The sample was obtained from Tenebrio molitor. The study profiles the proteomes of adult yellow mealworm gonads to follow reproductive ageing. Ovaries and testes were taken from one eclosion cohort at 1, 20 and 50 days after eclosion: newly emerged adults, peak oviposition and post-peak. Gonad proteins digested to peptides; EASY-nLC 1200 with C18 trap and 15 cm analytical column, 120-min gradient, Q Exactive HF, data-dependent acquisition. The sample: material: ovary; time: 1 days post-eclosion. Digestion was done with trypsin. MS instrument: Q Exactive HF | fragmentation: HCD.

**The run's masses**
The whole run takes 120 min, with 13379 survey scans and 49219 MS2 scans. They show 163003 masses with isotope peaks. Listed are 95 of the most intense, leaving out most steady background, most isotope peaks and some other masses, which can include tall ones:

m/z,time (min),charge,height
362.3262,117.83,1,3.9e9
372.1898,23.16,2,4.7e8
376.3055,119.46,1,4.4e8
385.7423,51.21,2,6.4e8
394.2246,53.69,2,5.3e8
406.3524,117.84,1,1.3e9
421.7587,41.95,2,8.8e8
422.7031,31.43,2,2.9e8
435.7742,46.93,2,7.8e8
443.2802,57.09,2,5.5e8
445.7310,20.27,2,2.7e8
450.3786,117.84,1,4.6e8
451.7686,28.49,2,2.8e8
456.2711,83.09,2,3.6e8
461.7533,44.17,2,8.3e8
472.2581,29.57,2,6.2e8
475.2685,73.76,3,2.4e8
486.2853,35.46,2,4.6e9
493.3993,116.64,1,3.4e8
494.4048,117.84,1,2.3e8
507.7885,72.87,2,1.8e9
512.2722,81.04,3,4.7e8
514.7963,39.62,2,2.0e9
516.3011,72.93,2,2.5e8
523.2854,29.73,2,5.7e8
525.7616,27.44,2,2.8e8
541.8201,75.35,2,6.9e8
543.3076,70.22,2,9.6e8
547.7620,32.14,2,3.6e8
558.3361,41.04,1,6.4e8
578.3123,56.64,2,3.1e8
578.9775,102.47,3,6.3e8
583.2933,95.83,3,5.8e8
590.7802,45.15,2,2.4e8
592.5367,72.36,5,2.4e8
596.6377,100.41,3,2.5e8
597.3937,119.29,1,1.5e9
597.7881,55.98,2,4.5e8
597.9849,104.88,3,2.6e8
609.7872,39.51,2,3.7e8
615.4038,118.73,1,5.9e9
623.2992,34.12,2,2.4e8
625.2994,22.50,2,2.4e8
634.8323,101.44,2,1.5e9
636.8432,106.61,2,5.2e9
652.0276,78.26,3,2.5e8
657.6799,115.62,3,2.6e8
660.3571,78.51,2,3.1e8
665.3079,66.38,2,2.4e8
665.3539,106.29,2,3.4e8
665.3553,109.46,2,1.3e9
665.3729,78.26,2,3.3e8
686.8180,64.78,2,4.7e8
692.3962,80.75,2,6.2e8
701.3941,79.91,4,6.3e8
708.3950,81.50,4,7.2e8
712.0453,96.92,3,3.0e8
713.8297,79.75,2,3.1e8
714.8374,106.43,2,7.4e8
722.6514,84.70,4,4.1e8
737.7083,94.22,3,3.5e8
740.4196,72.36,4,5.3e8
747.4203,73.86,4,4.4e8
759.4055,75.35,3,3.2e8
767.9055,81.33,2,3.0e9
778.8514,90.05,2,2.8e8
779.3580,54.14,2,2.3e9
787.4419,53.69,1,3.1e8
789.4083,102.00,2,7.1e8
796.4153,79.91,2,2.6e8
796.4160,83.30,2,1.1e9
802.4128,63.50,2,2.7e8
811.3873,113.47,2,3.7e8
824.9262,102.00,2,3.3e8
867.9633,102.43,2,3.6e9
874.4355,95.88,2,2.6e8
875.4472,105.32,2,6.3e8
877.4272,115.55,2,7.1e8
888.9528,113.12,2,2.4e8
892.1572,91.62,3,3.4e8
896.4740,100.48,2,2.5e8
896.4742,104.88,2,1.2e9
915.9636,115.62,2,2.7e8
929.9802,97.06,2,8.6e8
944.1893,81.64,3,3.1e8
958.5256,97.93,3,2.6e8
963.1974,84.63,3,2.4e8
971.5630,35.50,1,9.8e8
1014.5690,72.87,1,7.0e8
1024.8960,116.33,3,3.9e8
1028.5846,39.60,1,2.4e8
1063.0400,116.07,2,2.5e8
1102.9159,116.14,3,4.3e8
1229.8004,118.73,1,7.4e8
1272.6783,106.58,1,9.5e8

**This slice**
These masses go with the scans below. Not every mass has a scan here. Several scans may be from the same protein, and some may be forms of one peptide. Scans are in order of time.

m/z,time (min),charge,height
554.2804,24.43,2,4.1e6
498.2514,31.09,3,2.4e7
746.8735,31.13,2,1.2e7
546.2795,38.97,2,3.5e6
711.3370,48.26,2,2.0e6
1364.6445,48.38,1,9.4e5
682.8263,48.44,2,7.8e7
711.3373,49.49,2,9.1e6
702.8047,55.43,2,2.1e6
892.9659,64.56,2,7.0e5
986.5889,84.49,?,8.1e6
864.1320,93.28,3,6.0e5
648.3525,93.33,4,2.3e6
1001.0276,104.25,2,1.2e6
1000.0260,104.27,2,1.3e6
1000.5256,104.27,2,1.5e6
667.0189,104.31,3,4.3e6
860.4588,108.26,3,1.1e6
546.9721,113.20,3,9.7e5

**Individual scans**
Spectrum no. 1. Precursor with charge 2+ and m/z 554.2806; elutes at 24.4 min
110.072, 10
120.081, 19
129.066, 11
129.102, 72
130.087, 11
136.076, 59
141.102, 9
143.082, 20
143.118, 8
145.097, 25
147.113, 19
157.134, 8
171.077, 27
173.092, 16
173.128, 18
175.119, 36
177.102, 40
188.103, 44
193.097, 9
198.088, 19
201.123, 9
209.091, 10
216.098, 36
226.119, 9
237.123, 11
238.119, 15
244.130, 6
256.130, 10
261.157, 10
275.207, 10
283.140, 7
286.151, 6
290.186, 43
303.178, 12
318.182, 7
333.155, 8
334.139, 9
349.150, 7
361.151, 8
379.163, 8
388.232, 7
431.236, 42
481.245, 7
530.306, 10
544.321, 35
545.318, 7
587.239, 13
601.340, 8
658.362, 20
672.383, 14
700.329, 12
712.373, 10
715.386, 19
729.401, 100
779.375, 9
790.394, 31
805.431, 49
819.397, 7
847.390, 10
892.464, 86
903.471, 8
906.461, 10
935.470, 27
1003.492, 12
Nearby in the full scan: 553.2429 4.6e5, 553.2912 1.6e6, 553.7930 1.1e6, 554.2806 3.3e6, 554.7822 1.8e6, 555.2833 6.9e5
Proposed peptide: NTYGQLGAQR [0.99]
From: Probable NADH dehydrogenase [ubiquinone] iron-sulfur protein 7, mitochondrial (GEV33_012352, A0A8J6H991)
Assigned peaks:
729.401: y7
892.464: y8
136.076: Imm-Y
188.103: a2
431.236: y4
175.119: y1
216.098: b2
544.321: y5
198.088: b2-H2O
672.383: y6
303.178: y2
129.066: int. GA
712.373: y7-NH3
361.151: b3-H2O
379.163: b3
349.150: int. YGQ
286.151: y2-NH3

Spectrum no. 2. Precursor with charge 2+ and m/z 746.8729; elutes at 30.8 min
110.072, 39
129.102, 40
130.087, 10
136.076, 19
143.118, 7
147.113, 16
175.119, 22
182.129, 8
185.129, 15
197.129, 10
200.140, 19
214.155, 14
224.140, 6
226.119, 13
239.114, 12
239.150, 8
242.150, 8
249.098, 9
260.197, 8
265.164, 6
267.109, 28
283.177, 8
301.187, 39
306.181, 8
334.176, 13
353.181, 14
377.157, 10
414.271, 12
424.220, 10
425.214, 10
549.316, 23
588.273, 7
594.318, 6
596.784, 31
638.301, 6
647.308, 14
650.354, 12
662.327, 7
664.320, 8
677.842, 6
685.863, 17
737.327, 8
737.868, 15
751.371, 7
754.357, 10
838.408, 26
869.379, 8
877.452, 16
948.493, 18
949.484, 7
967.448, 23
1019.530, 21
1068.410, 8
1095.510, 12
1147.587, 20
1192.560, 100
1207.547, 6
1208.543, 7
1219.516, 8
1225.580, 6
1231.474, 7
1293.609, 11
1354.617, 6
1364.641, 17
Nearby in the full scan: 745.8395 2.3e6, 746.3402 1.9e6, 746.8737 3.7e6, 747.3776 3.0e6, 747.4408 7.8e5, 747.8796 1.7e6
Proposed peptide: KATPQESSDNFLR [0.99]
From: 12 kDa hemolymph protein d (Q7YWD5)
Assigned peaks:
1192.560: y10
301.187: b3
596.784: y10^2+
838.408: y7
549.316: y4
967.448: y8
175.119: y1
200.140: b2
1364.641: y12
737.868: parent-H2O^2+
647.308: y11^2+
226.119: int. PQ
1095.510: y9
1293.609: y11
283.177: b3-H2O
182.129: b2-H2O
588.273: y10-NH3^2+
751.371: y6
638.301: y11-H2O^2+

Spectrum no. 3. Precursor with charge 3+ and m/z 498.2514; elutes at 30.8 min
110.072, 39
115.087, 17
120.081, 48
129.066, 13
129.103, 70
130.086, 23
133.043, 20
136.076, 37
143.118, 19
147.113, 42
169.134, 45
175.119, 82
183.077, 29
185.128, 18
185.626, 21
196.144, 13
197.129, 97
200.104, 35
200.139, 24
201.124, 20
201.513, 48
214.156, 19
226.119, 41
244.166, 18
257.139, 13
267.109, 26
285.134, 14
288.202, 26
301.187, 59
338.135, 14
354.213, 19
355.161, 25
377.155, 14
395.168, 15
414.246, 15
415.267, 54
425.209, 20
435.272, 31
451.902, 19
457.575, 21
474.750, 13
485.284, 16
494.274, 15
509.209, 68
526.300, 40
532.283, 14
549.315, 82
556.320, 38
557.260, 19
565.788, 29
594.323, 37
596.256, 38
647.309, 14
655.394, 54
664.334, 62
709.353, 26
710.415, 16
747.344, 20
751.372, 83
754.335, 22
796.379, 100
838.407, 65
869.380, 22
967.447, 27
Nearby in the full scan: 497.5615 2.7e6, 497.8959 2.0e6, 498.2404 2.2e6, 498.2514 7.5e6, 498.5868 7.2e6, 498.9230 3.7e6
Same neutral mass as scan 2, in a different charge state and at about the same time. Shared peaks include that scan's b2, b3, y1, y4, y6, y7, y8 and y11^2+.
Proposed peptide: KATPQESSDNFLR [0.99]
From: 12 kDa hemolymph protein d (Q7YWD5)
Assigned peaks:
751.372: y6
549.315: y4
175.119: y1
838.407: y7
664.334: y5
301.187: b3
120.081: Imm-F
526.300: b5
435.272: y3
967.447: y8
288.202: y2
355.161: int. PQE
200.139: b2
647.309: y11^2+
532.283: y4-NH3

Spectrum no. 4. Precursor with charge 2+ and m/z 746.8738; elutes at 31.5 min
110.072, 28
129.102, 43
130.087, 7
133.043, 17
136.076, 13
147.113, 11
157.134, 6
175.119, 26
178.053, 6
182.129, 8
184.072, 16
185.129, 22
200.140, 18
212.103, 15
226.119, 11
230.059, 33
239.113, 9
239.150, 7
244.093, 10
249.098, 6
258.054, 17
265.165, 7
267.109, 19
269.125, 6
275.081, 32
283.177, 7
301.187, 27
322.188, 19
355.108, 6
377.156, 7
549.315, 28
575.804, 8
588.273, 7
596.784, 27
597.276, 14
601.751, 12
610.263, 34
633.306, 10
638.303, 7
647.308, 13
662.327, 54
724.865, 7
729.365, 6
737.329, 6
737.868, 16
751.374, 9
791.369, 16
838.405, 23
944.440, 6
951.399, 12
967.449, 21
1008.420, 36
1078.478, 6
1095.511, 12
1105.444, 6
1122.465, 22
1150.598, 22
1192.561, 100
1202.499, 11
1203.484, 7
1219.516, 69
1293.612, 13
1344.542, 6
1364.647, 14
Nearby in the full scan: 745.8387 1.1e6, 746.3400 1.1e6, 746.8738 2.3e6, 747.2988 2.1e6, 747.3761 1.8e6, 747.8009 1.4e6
The same neutral mass as scan 3, at another charge. Recurring here: that scan's b2, b3, y1, y4, y6, y7, y8 and y11^2+.
Proposed peptide: KATPQESSDNFLR [0.99]
From: 12 kDa hemolymph protein d (Q7YWD5)
Assigned peaks:
1192.561: y10
549.315: y4
596.784: y10^2+
301.187: b3
175.119: y1
838.405: y7
967.449: y8
200.140: b2
737.868: parent-H2O^2+
1364.647: y12
1293.612: y11
647.308: y11^2+
1095.511: y9
751.374: y6
182.129: b2-H2O
588.273: y10-NH3^2+
283.177: b3-H2O
1078.478: y9-NH3
944.440: b9
Further peaks fit a co-eluting peptide: C(cam)NPNGC(cam)EPNEFR, 2+, precursor 747.30. Ions: b2 275.081, y2 322.188, y5 662.327, y6 791.369, y7 951.399, y8 1008.420, y9 1122.465, y10 1219.516

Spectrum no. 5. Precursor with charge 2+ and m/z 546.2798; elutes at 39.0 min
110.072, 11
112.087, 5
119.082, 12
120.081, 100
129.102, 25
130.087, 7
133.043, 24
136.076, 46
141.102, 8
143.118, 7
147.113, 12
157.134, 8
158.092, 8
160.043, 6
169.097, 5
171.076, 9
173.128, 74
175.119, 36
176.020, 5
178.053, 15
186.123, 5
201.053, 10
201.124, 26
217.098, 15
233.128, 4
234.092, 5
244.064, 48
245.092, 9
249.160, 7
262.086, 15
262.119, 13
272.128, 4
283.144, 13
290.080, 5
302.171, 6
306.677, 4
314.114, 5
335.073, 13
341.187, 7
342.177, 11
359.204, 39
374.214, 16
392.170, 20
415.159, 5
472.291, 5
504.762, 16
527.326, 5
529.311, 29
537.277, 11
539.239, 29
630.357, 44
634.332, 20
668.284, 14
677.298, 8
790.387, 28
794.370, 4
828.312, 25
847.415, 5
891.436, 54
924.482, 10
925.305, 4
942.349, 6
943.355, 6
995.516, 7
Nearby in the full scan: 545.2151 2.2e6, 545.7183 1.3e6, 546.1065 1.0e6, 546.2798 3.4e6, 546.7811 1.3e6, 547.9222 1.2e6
Proposed peptide: SITC(cam)TGIPSR [0.99]
From: Probable NADH dehydrogenase [ubiquinone] iron-sulfur protein 7, mitochondrial (GEV33_012352, A0A8J6H991)
Assigned peaks:
173.128: a2
891.436: y8
630.357: y6
359.204: y3
175.119: y1
529.311: y5
790.387: y7
201.124: b2
133.043: Imm-C(cam)
342.177: y3-NH3
537.277: parent-H2O^2+
158.092: y1-NH3
302.171: b3
112.087: Imm-R-NH3
472.291: y4
306.677: y6-H2O^2+
Further peaks fit a co-eluting peptide: FNC(cam)EFGC(cam)R, 2+, precursor 545.22. Ions: b2 262.119, y3 392.170, y4 539.239, y5 668.284, y6 828.312

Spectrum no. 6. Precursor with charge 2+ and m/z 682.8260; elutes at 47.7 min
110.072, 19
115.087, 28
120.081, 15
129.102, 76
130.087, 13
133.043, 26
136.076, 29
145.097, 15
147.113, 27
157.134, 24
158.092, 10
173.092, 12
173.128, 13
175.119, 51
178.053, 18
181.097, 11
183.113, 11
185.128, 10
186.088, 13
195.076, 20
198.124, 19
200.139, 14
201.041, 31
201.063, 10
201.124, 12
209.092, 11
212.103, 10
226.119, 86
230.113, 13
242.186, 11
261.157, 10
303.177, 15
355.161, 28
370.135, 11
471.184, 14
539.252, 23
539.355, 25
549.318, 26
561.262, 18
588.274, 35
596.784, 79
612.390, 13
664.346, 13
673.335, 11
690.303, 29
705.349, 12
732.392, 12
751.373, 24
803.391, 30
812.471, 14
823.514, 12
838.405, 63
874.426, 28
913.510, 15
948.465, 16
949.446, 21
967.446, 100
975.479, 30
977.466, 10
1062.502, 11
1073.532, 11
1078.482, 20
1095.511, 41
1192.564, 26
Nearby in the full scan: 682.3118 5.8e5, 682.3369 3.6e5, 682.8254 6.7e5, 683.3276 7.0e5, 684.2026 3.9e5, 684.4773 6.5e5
Against scan 2, the neutral mass is about 128.09 Da lighter. The peaks in common include scan 2's y1, y4, y6, y7, y8, y9, y10 and y10^2+. Moved by the same mass: that scan's b3 to 173.092 (b2 here).
Proposed peptide: ATPQESSDNFLR [0.99]
From: 12 kDa hemolymph protein d (Q7YWD5)
Assigned peaks:
967.446: y8
596.784: y10^2+
838.405: y7
175.119: y1
1095.511: y9
588.274: y10-NH3^2+
355.161: int. PQE
1192.564: y10
549.318: y4
751.373: y6
539.252: y9-H2O^2+
949.446: y8-H2O
1078.482: y9-NH3
145.097: a2
120.081: Imm-F
664.346: y5
173.092: b2
158.092: y1-NH3

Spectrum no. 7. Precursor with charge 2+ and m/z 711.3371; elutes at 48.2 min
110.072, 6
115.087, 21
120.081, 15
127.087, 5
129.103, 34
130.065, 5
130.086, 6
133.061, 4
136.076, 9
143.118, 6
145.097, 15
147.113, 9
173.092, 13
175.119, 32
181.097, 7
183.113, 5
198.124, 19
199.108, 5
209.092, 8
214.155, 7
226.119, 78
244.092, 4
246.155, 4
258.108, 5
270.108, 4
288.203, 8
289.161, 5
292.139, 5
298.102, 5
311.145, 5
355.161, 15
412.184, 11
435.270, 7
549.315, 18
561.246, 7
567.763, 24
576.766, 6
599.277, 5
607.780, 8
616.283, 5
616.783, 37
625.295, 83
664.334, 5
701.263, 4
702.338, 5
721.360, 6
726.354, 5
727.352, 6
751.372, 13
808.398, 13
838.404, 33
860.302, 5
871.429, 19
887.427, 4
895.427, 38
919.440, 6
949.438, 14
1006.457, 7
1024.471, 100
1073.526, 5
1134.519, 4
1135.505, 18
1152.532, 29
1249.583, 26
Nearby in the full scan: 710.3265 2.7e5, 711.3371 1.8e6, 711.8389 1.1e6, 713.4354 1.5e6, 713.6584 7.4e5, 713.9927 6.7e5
Compared with scan 6, this peptide measures about 57.02 Da heavier. The peaks in common include scan 6's b2, y1 and y4. Moved by the same mass: that scan's y5 to 721.360, y6 to 808.398, y7 to 895.427, y8 to 1024.471, y9 to 1152.532.
Proposed peptide: ATPQESSD(cam)NFLR [0.60] or ATPQE(cam)SSDNFLR [0.10]
From: 12 kDa hemolymph protein d (Q7YWD5), if the peptide is right
Assigned peaks, taking the likeliest candidate:
1024.471: y8
625.295: y10^2+
226.119: int. PQ
895.427: y7
616.783: y10-NH3^2+
175.119: y1
1152.532: y9
1249.583: y10
567.763: y9-H2O^2+
198.124: int. PQ-CO
1135.505: y9-NH3
549.315: y4
120.081: Imm-F
355.161: int. PQE
145.097: a2
173.092: b2
808.398: y6
288.203: y2
1006.457: y8-H2O
181.097: int. TP-H2O
435.270: y3
576.766: y9^2+
721.360: y5
702.338: parent-H2O^2+
258.108: int. QE
199.108: int. TP
1134.519: y9-H2O

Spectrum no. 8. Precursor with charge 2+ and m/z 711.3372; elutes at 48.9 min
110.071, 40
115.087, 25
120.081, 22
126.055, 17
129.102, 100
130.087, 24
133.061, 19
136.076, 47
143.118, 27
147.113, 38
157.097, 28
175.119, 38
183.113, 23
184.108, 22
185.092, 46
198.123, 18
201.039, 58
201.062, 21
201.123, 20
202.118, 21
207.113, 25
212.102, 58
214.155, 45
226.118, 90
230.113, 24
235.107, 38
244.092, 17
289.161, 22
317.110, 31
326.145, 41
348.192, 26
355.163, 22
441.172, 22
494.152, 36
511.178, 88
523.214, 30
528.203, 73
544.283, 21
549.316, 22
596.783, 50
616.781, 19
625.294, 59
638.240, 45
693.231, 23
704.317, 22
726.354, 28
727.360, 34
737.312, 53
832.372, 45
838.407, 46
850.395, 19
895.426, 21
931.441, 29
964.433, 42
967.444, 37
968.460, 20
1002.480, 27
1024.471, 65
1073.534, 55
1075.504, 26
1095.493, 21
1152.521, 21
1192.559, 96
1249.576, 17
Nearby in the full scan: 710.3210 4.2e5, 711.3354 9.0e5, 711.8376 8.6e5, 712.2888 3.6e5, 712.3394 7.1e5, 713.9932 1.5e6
Proposed peptide: (cam)-ATPQESSDNFLR [0.40]
From: 12 kDa hemolymph protein d (Q7YWD5), if the peptide is right
Assigned peaks:
1192.559: y10
212.102: b2-H2O
596.783: y10^2+
838.407: y7
175.119: y1
967.444: y8
230.113: b2
549.316: y4
120.081: Imm-F
202.118: a2

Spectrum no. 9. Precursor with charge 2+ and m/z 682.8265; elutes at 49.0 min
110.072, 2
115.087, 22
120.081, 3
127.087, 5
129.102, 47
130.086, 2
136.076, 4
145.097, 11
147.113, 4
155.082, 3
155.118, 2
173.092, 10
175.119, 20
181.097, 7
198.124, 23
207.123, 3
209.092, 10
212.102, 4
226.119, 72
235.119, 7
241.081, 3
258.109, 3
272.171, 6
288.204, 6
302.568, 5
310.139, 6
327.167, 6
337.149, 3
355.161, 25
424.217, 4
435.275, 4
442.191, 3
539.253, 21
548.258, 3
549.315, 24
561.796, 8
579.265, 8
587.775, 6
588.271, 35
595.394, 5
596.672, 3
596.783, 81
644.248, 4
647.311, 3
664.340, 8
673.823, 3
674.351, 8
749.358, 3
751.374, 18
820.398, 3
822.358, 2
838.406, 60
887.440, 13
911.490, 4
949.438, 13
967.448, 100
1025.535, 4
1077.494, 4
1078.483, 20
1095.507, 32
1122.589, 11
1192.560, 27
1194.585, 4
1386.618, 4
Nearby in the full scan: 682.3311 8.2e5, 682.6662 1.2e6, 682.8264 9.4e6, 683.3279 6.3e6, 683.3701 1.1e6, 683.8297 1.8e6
Same precursor as scan 6. Shared peaks include scan 6's y4, y5, y6, y7, y8, y9, y10 and y10^2+.
Proposed peptide: ATPQESSDNFLR [0.99]
From: 12 kDa hemolymph protein d (Q7YWD5)
Assigned peaks:
967.448: y8
596.783: y10^2+
226.119: int. PQ
838.406: y7
588.271: y10-NH3^2+
1095.507: y9
1192.560: y10
355.161: int. PQE
549.315: y4
198.124: int. PQ-CO
539.253: y9-H2O^2+
1078.483: y9-NH3
175.119: y1
751.374: y6
949.438: y8-H2O
145.097: a2
173.092: b2
664.340: y5
327.167: int. TPQ
587.775: y10-H2O^2+
288.204: y2
435.275: y3
1077.494: y9-H2O
644.248: int. PQESSD
548.258: y9^2+
673.823: parent-H2O^2+
258.109: int. QE
155.082: b2-H2O
647.311: y11^2+
337.149: int. PQE-H2O
442.191: int. PQES
820.398: y7-H2O
120.081: Imm-F

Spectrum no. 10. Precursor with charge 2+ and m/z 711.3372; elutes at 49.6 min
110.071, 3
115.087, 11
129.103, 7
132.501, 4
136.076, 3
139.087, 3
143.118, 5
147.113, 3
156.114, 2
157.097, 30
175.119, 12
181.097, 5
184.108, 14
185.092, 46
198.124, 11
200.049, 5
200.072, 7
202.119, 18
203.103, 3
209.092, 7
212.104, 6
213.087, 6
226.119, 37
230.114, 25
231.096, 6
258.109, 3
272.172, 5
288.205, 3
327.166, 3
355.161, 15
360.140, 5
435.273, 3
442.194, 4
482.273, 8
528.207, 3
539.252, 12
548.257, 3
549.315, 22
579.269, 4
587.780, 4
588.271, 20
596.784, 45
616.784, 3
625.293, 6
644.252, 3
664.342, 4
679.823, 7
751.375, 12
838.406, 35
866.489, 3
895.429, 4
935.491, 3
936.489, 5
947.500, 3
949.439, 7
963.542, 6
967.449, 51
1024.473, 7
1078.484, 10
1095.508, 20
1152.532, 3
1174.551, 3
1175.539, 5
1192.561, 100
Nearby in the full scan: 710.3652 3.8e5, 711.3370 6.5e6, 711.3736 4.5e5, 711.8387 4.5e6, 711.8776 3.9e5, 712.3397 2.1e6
Against scan 9, the neutral mass is about 57.02 Da heavier. Shared peaks include that scan's y5, y6, y7, y8, y9, y9^2+, y10 and y10^2+. Shifted by that mass: scan 9's b2 to 230.114.
Proposed peptide: (cam)-ATPQESSDNFLR [0.70]
From: 12 kDa hemolymph protein d (Q7YWD5), if the peptide is right
Assigned peaks:
1192.561: y10
967.449: y8
596.784: y10^2+
226.119: int. PQ
838.406: y7
230.114: b2
549.315: y4
588.271: y10-NH3^2+
1095.508: y9
202.119: a2
355.161: int. PQE
539.252: y9-H2O^2+
175.119: y1
751.375: y6
198.124: int. PQ-CO
1078.484: y9-NH3
949.439: y8-H2O
212.104: b2-H2O
1175.539: y10-NH3
587.780: y10-H2O^2+
664.342: y5
442.194: int. PQES
258.109: int. QE
288.205: y2
644.252: int. PQESSD
548.257: y9^2+
435.273: y3
1174.551: y10-H2O
327.166: b3

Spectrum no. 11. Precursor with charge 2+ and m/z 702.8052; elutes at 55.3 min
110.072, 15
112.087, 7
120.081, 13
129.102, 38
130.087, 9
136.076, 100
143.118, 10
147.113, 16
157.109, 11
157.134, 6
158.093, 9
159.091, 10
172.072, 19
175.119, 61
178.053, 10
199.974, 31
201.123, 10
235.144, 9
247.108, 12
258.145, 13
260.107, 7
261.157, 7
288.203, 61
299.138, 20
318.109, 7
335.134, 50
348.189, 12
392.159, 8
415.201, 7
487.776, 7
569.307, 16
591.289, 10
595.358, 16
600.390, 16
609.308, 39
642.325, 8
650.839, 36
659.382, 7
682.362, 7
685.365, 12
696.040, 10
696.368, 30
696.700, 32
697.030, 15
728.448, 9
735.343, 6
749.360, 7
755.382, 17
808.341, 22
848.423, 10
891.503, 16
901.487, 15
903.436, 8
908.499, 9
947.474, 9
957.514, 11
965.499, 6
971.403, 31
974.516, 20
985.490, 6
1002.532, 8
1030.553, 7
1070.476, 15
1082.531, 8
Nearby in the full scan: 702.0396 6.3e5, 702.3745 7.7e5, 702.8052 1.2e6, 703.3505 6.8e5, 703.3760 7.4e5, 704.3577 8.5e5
Proposed peptide: NGYVYGC(cam)GWNSK [0.99]
From: Probable NADH dehydrogenase [ubiquinone] iron-sulfur protein 7, mitochondrial (GEV33_012352, A0A8J6H991)
Assigned peaks:
136.076: Imm-Y
335.134: b3
129.102: y1-H2O
971.403: y8
808.341: y7
172.072: b2
147.113: y1
1070.476: y9
348.189: y3
159.091: Imm-W
591.289: y5
130.087: y1-NH3
318.109: b3-NH3

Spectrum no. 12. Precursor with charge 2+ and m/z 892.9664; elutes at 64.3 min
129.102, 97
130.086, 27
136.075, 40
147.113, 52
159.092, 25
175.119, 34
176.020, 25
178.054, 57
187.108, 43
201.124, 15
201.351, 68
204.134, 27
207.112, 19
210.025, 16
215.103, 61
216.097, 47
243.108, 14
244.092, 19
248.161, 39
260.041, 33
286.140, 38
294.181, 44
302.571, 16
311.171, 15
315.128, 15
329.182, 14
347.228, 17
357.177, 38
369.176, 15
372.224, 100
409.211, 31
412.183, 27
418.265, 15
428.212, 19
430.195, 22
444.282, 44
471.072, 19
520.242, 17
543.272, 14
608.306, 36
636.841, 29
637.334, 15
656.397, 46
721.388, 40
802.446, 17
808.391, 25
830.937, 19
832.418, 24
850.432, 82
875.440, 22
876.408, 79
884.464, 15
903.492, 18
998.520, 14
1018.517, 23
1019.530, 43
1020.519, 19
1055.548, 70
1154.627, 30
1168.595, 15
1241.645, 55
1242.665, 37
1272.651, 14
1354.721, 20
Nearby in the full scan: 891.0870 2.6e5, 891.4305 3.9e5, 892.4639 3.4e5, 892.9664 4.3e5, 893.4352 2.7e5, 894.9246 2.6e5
Proposed peptide: DVSQLSVGSEHNLAVTK picked at isotope +1 [0.99]
From: Probable NADH dehydrogenase [ubiquinone] iron-sulfur protein 7, mitochondrial (GEV33_012352, A0A8J6H991)
Assigned peaks:
129.102: y1-H2O
1055.548: y10
215.103: b2
1241.645: y12
147.113: y1
187.108: a2
248.161: y2
1154.627: y11
130.086: y1-NH3
412.183: b4-H2O
430.195: b4
1354.721: y13
347.228: y3
418.265: y4
311.171: int. SQL-H2O
543.272: b5
998.520: y9
329.182: int. SQL

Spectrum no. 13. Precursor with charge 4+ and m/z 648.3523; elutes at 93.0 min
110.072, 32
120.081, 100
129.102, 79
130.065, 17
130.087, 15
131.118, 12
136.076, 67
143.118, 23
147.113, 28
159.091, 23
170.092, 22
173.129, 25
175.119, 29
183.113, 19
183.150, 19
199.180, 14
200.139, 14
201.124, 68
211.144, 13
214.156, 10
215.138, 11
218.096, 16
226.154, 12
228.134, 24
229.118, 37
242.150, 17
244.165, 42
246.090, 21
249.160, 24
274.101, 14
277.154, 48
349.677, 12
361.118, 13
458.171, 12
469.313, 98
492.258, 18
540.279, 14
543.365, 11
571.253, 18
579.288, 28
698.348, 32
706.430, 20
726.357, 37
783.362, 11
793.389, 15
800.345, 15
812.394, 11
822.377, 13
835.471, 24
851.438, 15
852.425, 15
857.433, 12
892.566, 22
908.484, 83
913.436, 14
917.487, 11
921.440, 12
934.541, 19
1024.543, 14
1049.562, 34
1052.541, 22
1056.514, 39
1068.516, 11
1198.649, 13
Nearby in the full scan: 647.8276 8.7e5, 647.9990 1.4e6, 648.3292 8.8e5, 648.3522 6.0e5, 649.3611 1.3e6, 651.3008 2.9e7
Proposed peptide: IRHDDTLVEYVNNQPLSVVHIK picked at isotope +1 [0.60]
From: Uncharacterized protein (GEV33_001095, A0A8J6HXT2), if the peptide is right
Assigned peaks:
129.102: y1-H2O
136.076: Imm-Y
110.072: Imm-H
147.113: y1
892.566: y8
851.438: b7
130.087: y1-NH3
540.279: b9^2+

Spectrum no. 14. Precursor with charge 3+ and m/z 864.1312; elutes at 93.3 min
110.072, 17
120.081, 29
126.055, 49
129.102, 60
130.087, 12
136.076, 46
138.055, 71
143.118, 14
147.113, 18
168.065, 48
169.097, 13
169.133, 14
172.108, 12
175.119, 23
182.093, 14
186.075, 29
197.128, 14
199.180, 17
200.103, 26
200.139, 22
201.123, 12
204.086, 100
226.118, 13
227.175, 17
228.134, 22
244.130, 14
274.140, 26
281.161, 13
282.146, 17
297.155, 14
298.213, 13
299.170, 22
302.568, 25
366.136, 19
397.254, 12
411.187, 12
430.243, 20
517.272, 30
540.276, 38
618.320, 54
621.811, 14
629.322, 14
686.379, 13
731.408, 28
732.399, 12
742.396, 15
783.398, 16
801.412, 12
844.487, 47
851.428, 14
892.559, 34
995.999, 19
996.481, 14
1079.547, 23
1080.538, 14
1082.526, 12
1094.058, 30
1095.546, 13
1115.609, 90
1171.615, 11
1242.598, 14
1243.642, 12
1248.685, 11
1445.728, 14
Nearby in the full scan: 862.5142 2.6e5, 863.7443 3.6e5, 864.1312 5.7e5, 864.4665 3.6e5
Proposed peptide: IRHDDTLVEYVNNQPLSVVHIK picked at isotope +1 [0.90]
From: Uncharacterized protein (GEV33_001095, A0A8J6HXT2)
Assigned peaks:
129.102: y1-H2O
136.076: Imm-Y
540.276: b9^2+
892.559: y8
1079.547: b9
147.113: y1
110.072: Imm-H
1242.598: b10
851.428: b7
621.811: b10^2+
397.254: y3
130.087: y1-NH3
1248.685: y11

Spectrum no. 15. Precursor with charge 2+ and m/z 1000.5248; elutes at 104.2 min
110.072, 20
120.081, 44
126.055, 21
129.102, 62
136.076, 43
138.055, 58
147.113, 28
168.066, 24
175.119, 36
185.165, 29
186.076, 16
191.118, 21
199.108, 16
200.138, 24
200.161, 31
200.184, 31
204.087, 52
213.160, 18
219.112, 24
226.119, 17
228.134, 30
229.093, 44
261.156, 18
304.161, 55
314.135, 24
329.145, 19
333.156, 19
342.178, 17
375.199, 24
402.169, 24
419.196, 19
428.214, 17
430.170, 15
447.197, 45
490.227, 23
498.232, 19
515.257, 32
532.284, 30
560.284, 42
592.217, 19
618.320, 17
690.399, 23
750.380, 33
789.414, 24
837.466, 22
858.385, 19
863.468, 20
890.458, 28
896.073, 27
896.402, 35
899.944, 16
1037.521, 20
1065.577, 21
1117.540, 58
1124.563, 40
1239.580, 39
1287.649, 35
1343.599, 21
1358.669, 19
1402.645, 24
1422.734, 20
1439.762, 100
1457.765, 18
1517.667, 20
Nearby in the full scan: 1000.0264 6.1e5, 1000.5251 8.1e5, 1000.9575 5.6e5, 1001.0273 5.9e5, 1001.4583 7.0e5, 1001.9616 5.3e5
Proposed peptide: AFNNLPTLQHLFIDNNK picked at isotope +1 [0.99]
From: Uncharacterized protein (GEV33_001095, A0A8J6HXT2)
Assigned peaks:
1439.762: y12
129.102: y1-H2O
447.197: b4
120.081: Imm-F
560.284: b5
750.380: y6
532.284: a5
147.113: y1
219.112: b2
375.199: y3
490.227: y4
690.399: int. PTLQHL
191.118: a2
110.072: Imm-H
1422.734: y12-NH3
863.468: y7
333.156: b3
261.156: y2
342.178: int. NNL
430.170: b4-NH3

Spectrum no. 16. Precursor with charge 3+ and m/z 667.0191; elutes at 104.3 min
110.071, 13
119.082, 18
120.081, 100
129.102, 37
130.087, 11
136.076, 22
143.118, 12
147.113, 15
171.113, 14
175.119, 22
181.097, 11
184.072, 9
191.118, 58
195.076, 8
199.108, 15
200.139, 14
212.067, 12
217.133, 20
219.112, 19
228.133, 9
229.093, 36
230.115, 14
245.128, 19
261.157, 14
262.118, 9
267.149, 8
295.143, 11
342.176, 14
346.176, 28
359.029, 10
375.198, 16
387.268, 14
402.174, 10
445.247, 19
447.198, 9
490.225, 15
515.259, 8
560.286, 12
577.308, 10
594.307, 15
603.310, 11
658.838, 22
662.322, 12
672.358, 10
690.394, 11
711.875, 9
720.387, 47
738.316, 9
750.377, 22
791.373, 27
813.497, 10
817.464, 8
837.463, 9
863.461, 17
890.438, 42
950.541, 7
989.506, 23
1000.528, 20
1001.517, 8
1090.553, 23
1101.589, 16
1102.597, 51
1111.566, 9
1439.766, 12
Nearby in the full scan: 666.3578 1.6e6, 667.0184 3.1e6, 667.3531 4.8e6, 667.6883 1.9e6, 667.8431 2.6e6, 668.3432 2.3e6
Proposed peptide: AFNNLPTLQHLFIDNNK [0.99]
From: Uncharacterized protein (GEV33_001095, A0A8J6HXT2)
Assigned peaks:
120.081: Imm-F
191.118: a2
720.387: y12^2+
129.102: y1-H2O
750.377: y6
1000.528: y8
219.112: b2
863.461: y7
375.198: y3
147.113: y1
490.225: y4
261.157: y2
342.176: int. NNL
110.071: Imm-H
560.286: b5
1439.766: y12
690.394: int. PTLQHL
603.310: y5
130.087: y1-NH3
577.308: int. PTLQH
711.875: y12-NH3^2+
1111.566: y9-NH3
447.198: b4

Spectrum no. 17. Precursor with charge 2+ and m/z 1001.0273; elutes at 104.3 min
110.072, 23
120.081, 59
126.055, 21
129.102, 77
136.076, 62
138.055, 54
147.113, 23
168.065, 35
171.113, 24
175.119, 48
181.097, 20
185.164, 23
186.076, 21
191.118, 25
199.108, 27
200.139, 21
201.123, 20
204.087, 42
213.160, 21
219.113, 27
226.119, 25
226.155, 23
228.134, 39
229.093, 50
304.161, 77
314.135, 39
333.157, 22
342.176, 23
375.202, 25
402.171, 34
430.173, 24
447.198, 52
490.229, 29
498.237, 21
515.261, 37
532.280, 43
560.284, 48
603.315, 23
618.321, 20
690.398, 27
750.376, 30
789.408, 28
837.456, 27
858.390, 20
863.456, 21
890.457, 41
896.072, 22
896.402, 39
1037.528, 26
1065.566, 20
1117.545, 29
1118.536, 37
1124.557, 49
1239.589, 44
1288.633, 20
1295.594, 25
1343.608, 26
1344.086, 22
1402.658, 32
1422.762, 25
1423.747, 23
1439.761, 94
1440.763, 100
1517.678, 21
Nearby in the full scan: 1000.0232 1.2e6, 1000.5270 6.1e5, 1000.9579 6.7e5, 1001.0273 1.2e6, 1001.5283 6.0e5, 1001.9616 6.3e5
Proposed peptide: AFNNLPTLQHLFIDNNK picked at isotope +2 [0.99]
From: Uncharacterized protein (GEV33_001095, A0A8J6HXT2)
Assigned peaks:
1440.763: y12 M+1
1439.761: y12
129.102: y1-H2O
120.081: Imm-F
447.198: b4
560.284: b5
750.376: y6
490.229: y4
690.398: int. PTLQHL
219.113: b2
1422.762: y12-NH3
375.202: y3
191.118: a2
430.173: b4-NH3
110.072: Imm-H
147.113: y1
603.315: y5
342.176: int. NNL
333.157: b3
863.456: y7

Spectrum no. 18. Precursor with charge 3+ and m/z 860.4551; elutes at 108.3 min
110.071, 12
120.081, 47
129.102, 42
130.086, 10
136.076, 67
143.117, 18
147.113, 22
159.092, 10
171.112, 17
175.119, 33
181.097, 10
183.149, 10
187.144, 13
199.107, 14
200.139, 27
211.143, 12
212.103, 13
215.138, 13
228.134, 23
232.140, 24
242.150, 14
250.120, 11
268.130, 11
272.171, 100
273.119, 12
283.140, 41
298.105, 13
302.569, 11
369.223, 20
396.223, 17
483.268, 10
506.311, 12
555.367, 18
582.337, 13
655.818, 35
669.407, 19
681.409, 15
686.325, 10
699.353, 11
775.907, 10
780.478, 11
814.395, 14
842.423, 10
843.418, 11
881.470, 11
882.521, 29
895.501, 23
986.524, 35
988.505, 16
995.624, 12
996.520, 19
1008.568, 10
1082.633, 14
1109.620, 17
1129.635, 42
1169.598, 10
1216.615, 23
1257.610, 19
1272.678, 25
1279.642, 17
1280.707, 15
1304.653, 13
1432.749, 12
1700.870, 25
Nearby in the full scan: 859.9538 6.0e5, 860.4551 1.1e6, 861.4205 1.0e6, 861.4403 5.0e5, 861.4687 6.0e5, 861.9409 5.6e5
Proposed peptide: unknown

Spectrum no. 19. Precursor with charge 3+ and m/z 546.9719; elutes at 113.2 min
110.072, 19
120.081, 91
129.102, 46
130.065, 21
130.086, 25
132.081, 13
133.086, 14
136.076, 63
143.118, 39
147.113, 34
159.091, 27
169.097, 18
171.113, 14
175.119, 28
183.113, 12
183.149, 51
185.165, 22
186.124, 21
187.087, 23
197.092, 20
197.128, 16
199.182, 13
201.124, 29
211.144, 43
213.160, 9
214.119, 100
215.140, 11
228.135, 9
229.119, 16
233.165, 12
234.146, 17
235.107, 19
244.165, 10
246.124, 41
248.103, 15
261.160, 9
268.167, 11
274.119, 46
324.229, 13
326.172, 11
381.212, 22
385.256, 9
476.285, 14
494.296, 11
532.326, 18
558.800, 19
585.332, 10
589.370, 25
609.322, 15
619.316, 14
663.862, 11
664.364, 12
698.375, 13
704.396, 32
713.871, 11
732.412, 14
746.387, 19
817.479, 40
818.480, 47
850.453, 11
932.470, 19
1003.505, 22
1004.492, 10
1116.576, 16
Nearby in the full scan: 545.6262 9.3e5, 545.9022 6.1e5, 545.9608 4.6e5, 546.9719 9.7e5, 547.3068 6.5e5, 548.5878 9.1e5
Proposed peptide: VNVPLLAWHIDFSK [0.99]
From: Uncharacterized protein (GEV33_001095, A0A8J6HXT2)
Assigned peaks:
214.119: b2
120.081: Imm-F
129.102: y1-H2O
147.113: y1
704.396: y12-H2O^2+
159.091: Imm-W
130.086: y1-NH3
381.212: y3
1003.505: y8
186.124: a2
197.092: b2-NH3
110.072: Imm-H
746.387: y6
558.800: y9^2+
932.470: y7
234.146: y2
1116.576: y9
609.322: y5
324.229: int. PLL
664.364: y11^2+ M+1
663.862: y11^2+

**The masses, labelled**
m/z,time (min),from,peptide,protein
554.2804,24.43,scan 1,NTYGQLGAQR,"Probable NADH dehydrogenase [ubiquinone] iron-sulfur protein 7, mitochondrial (A0A8J6H991)"
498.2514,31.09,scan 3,KATPQESSDNFLR,12 kDa hemolymph protein d (Q7YWD5)
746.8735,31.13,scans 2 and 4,KATPQESSDNFLR,12 kDa hemolymph protein d (Q7YWD5)
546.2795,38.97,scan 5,SITC(cam)TGIPSR,"Probable NADH dehydrogenase [ubiquinone] iron-sulfur protein 7, mitochondrial (A0A8J6H991)"
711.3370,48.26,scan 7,ATPQESSD(cam)NFLR (uncertain),"12 kDa hemolymph protein d (Q7YWD5), if the peptide is right"
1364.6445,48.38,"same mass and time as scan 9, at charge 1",ATPQESSDNFLR,12 kDa hemolymph protein d (Q7YWD5)
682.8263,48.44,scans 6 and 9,ATPQESSDNFLR,12 kDa hemolymph protein d (Q7YWD5)
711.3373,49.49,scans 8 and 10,(cam)-ATPQESSDNFLR (uncertain),"12 kDa hemolymph protein d (Q7YWD5), if the peptide is right"
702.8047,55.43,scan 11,NGYVYGC(cam)GWNSK,"Probable NADH dehydrogenase [ubiquinone] iron-sulfur protein 7, mitochondrial (A0A8J6H991)"
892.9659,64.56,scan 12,DVSQLSVGSEHNLAVTK picked at isotope +1,"Probable NADH dehydrogenase [ubiquinone] iron-sulfur protein 7, mitochondrial (A0A8J6H991)"
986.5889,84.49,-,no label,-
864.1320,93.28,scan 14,IRHDDTLVEYVNNQPLSVVHIK picked at isotope +1,Uncharacterized protein (A0A8J6HXT2)
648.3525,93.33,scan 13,IRHDDTLVEYVNNQPLSVVHIK picked at isotope +1 (uncertain),"Uncharacterized protein (A0A8J6HXT2), if the peptide is right"
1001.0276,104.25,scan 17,AFNNLPTLQHLFIDNNK picked at isotope +2,Uncharacterized protein (A0A8J6HXT2)
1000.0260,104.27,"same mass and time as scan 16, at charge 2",AFNNLPTLQHLFIDNNK,Uncharacterized protein (A0A8J6HXT2)
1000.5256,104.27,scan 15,AFNNLPTLQHLFIDNNK picked at isotope +1,Uncharacterized protein (A0A8J6HXT2)
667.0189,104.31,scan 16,AFNNLPTLQHLFIDNNK,Uncharacterized protein (A0A8J6HXT2)
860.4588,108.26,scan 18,no label,-
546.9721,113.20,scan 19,VNVPLLAWHIDFSK,Uncharacterized protein (A0A8J6HXT2)

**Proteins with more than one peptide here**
- Scans 1, 5, 11 and 12: 4 peptides of Probable NADH dehydrogenase [ubiquinone] iron-sulfur protein 7, mitochondrial (GEV33_012352, A0A8J6H991). These scans cover residues 234-245, 303-312, 452-461 and 475-491 of its 891 residues.
- Scans 2, 3, 4, 6 and 9: 2 peptides of 12 kDa hemolymph protein d (Q7YWD5). These scans cover residues 107-119 of its 126 residues. Scans 7, 8 and 10 may belong here too.
- Scans 14, 15, 16, 17 and 19: 3 peptides of Uncharacterized protein (GEV33_001095, A0A8J6HXT2). These scans cover residues 53-66, 248-269 and 352-368 of its 385 residues. Scan 13 may belong here too.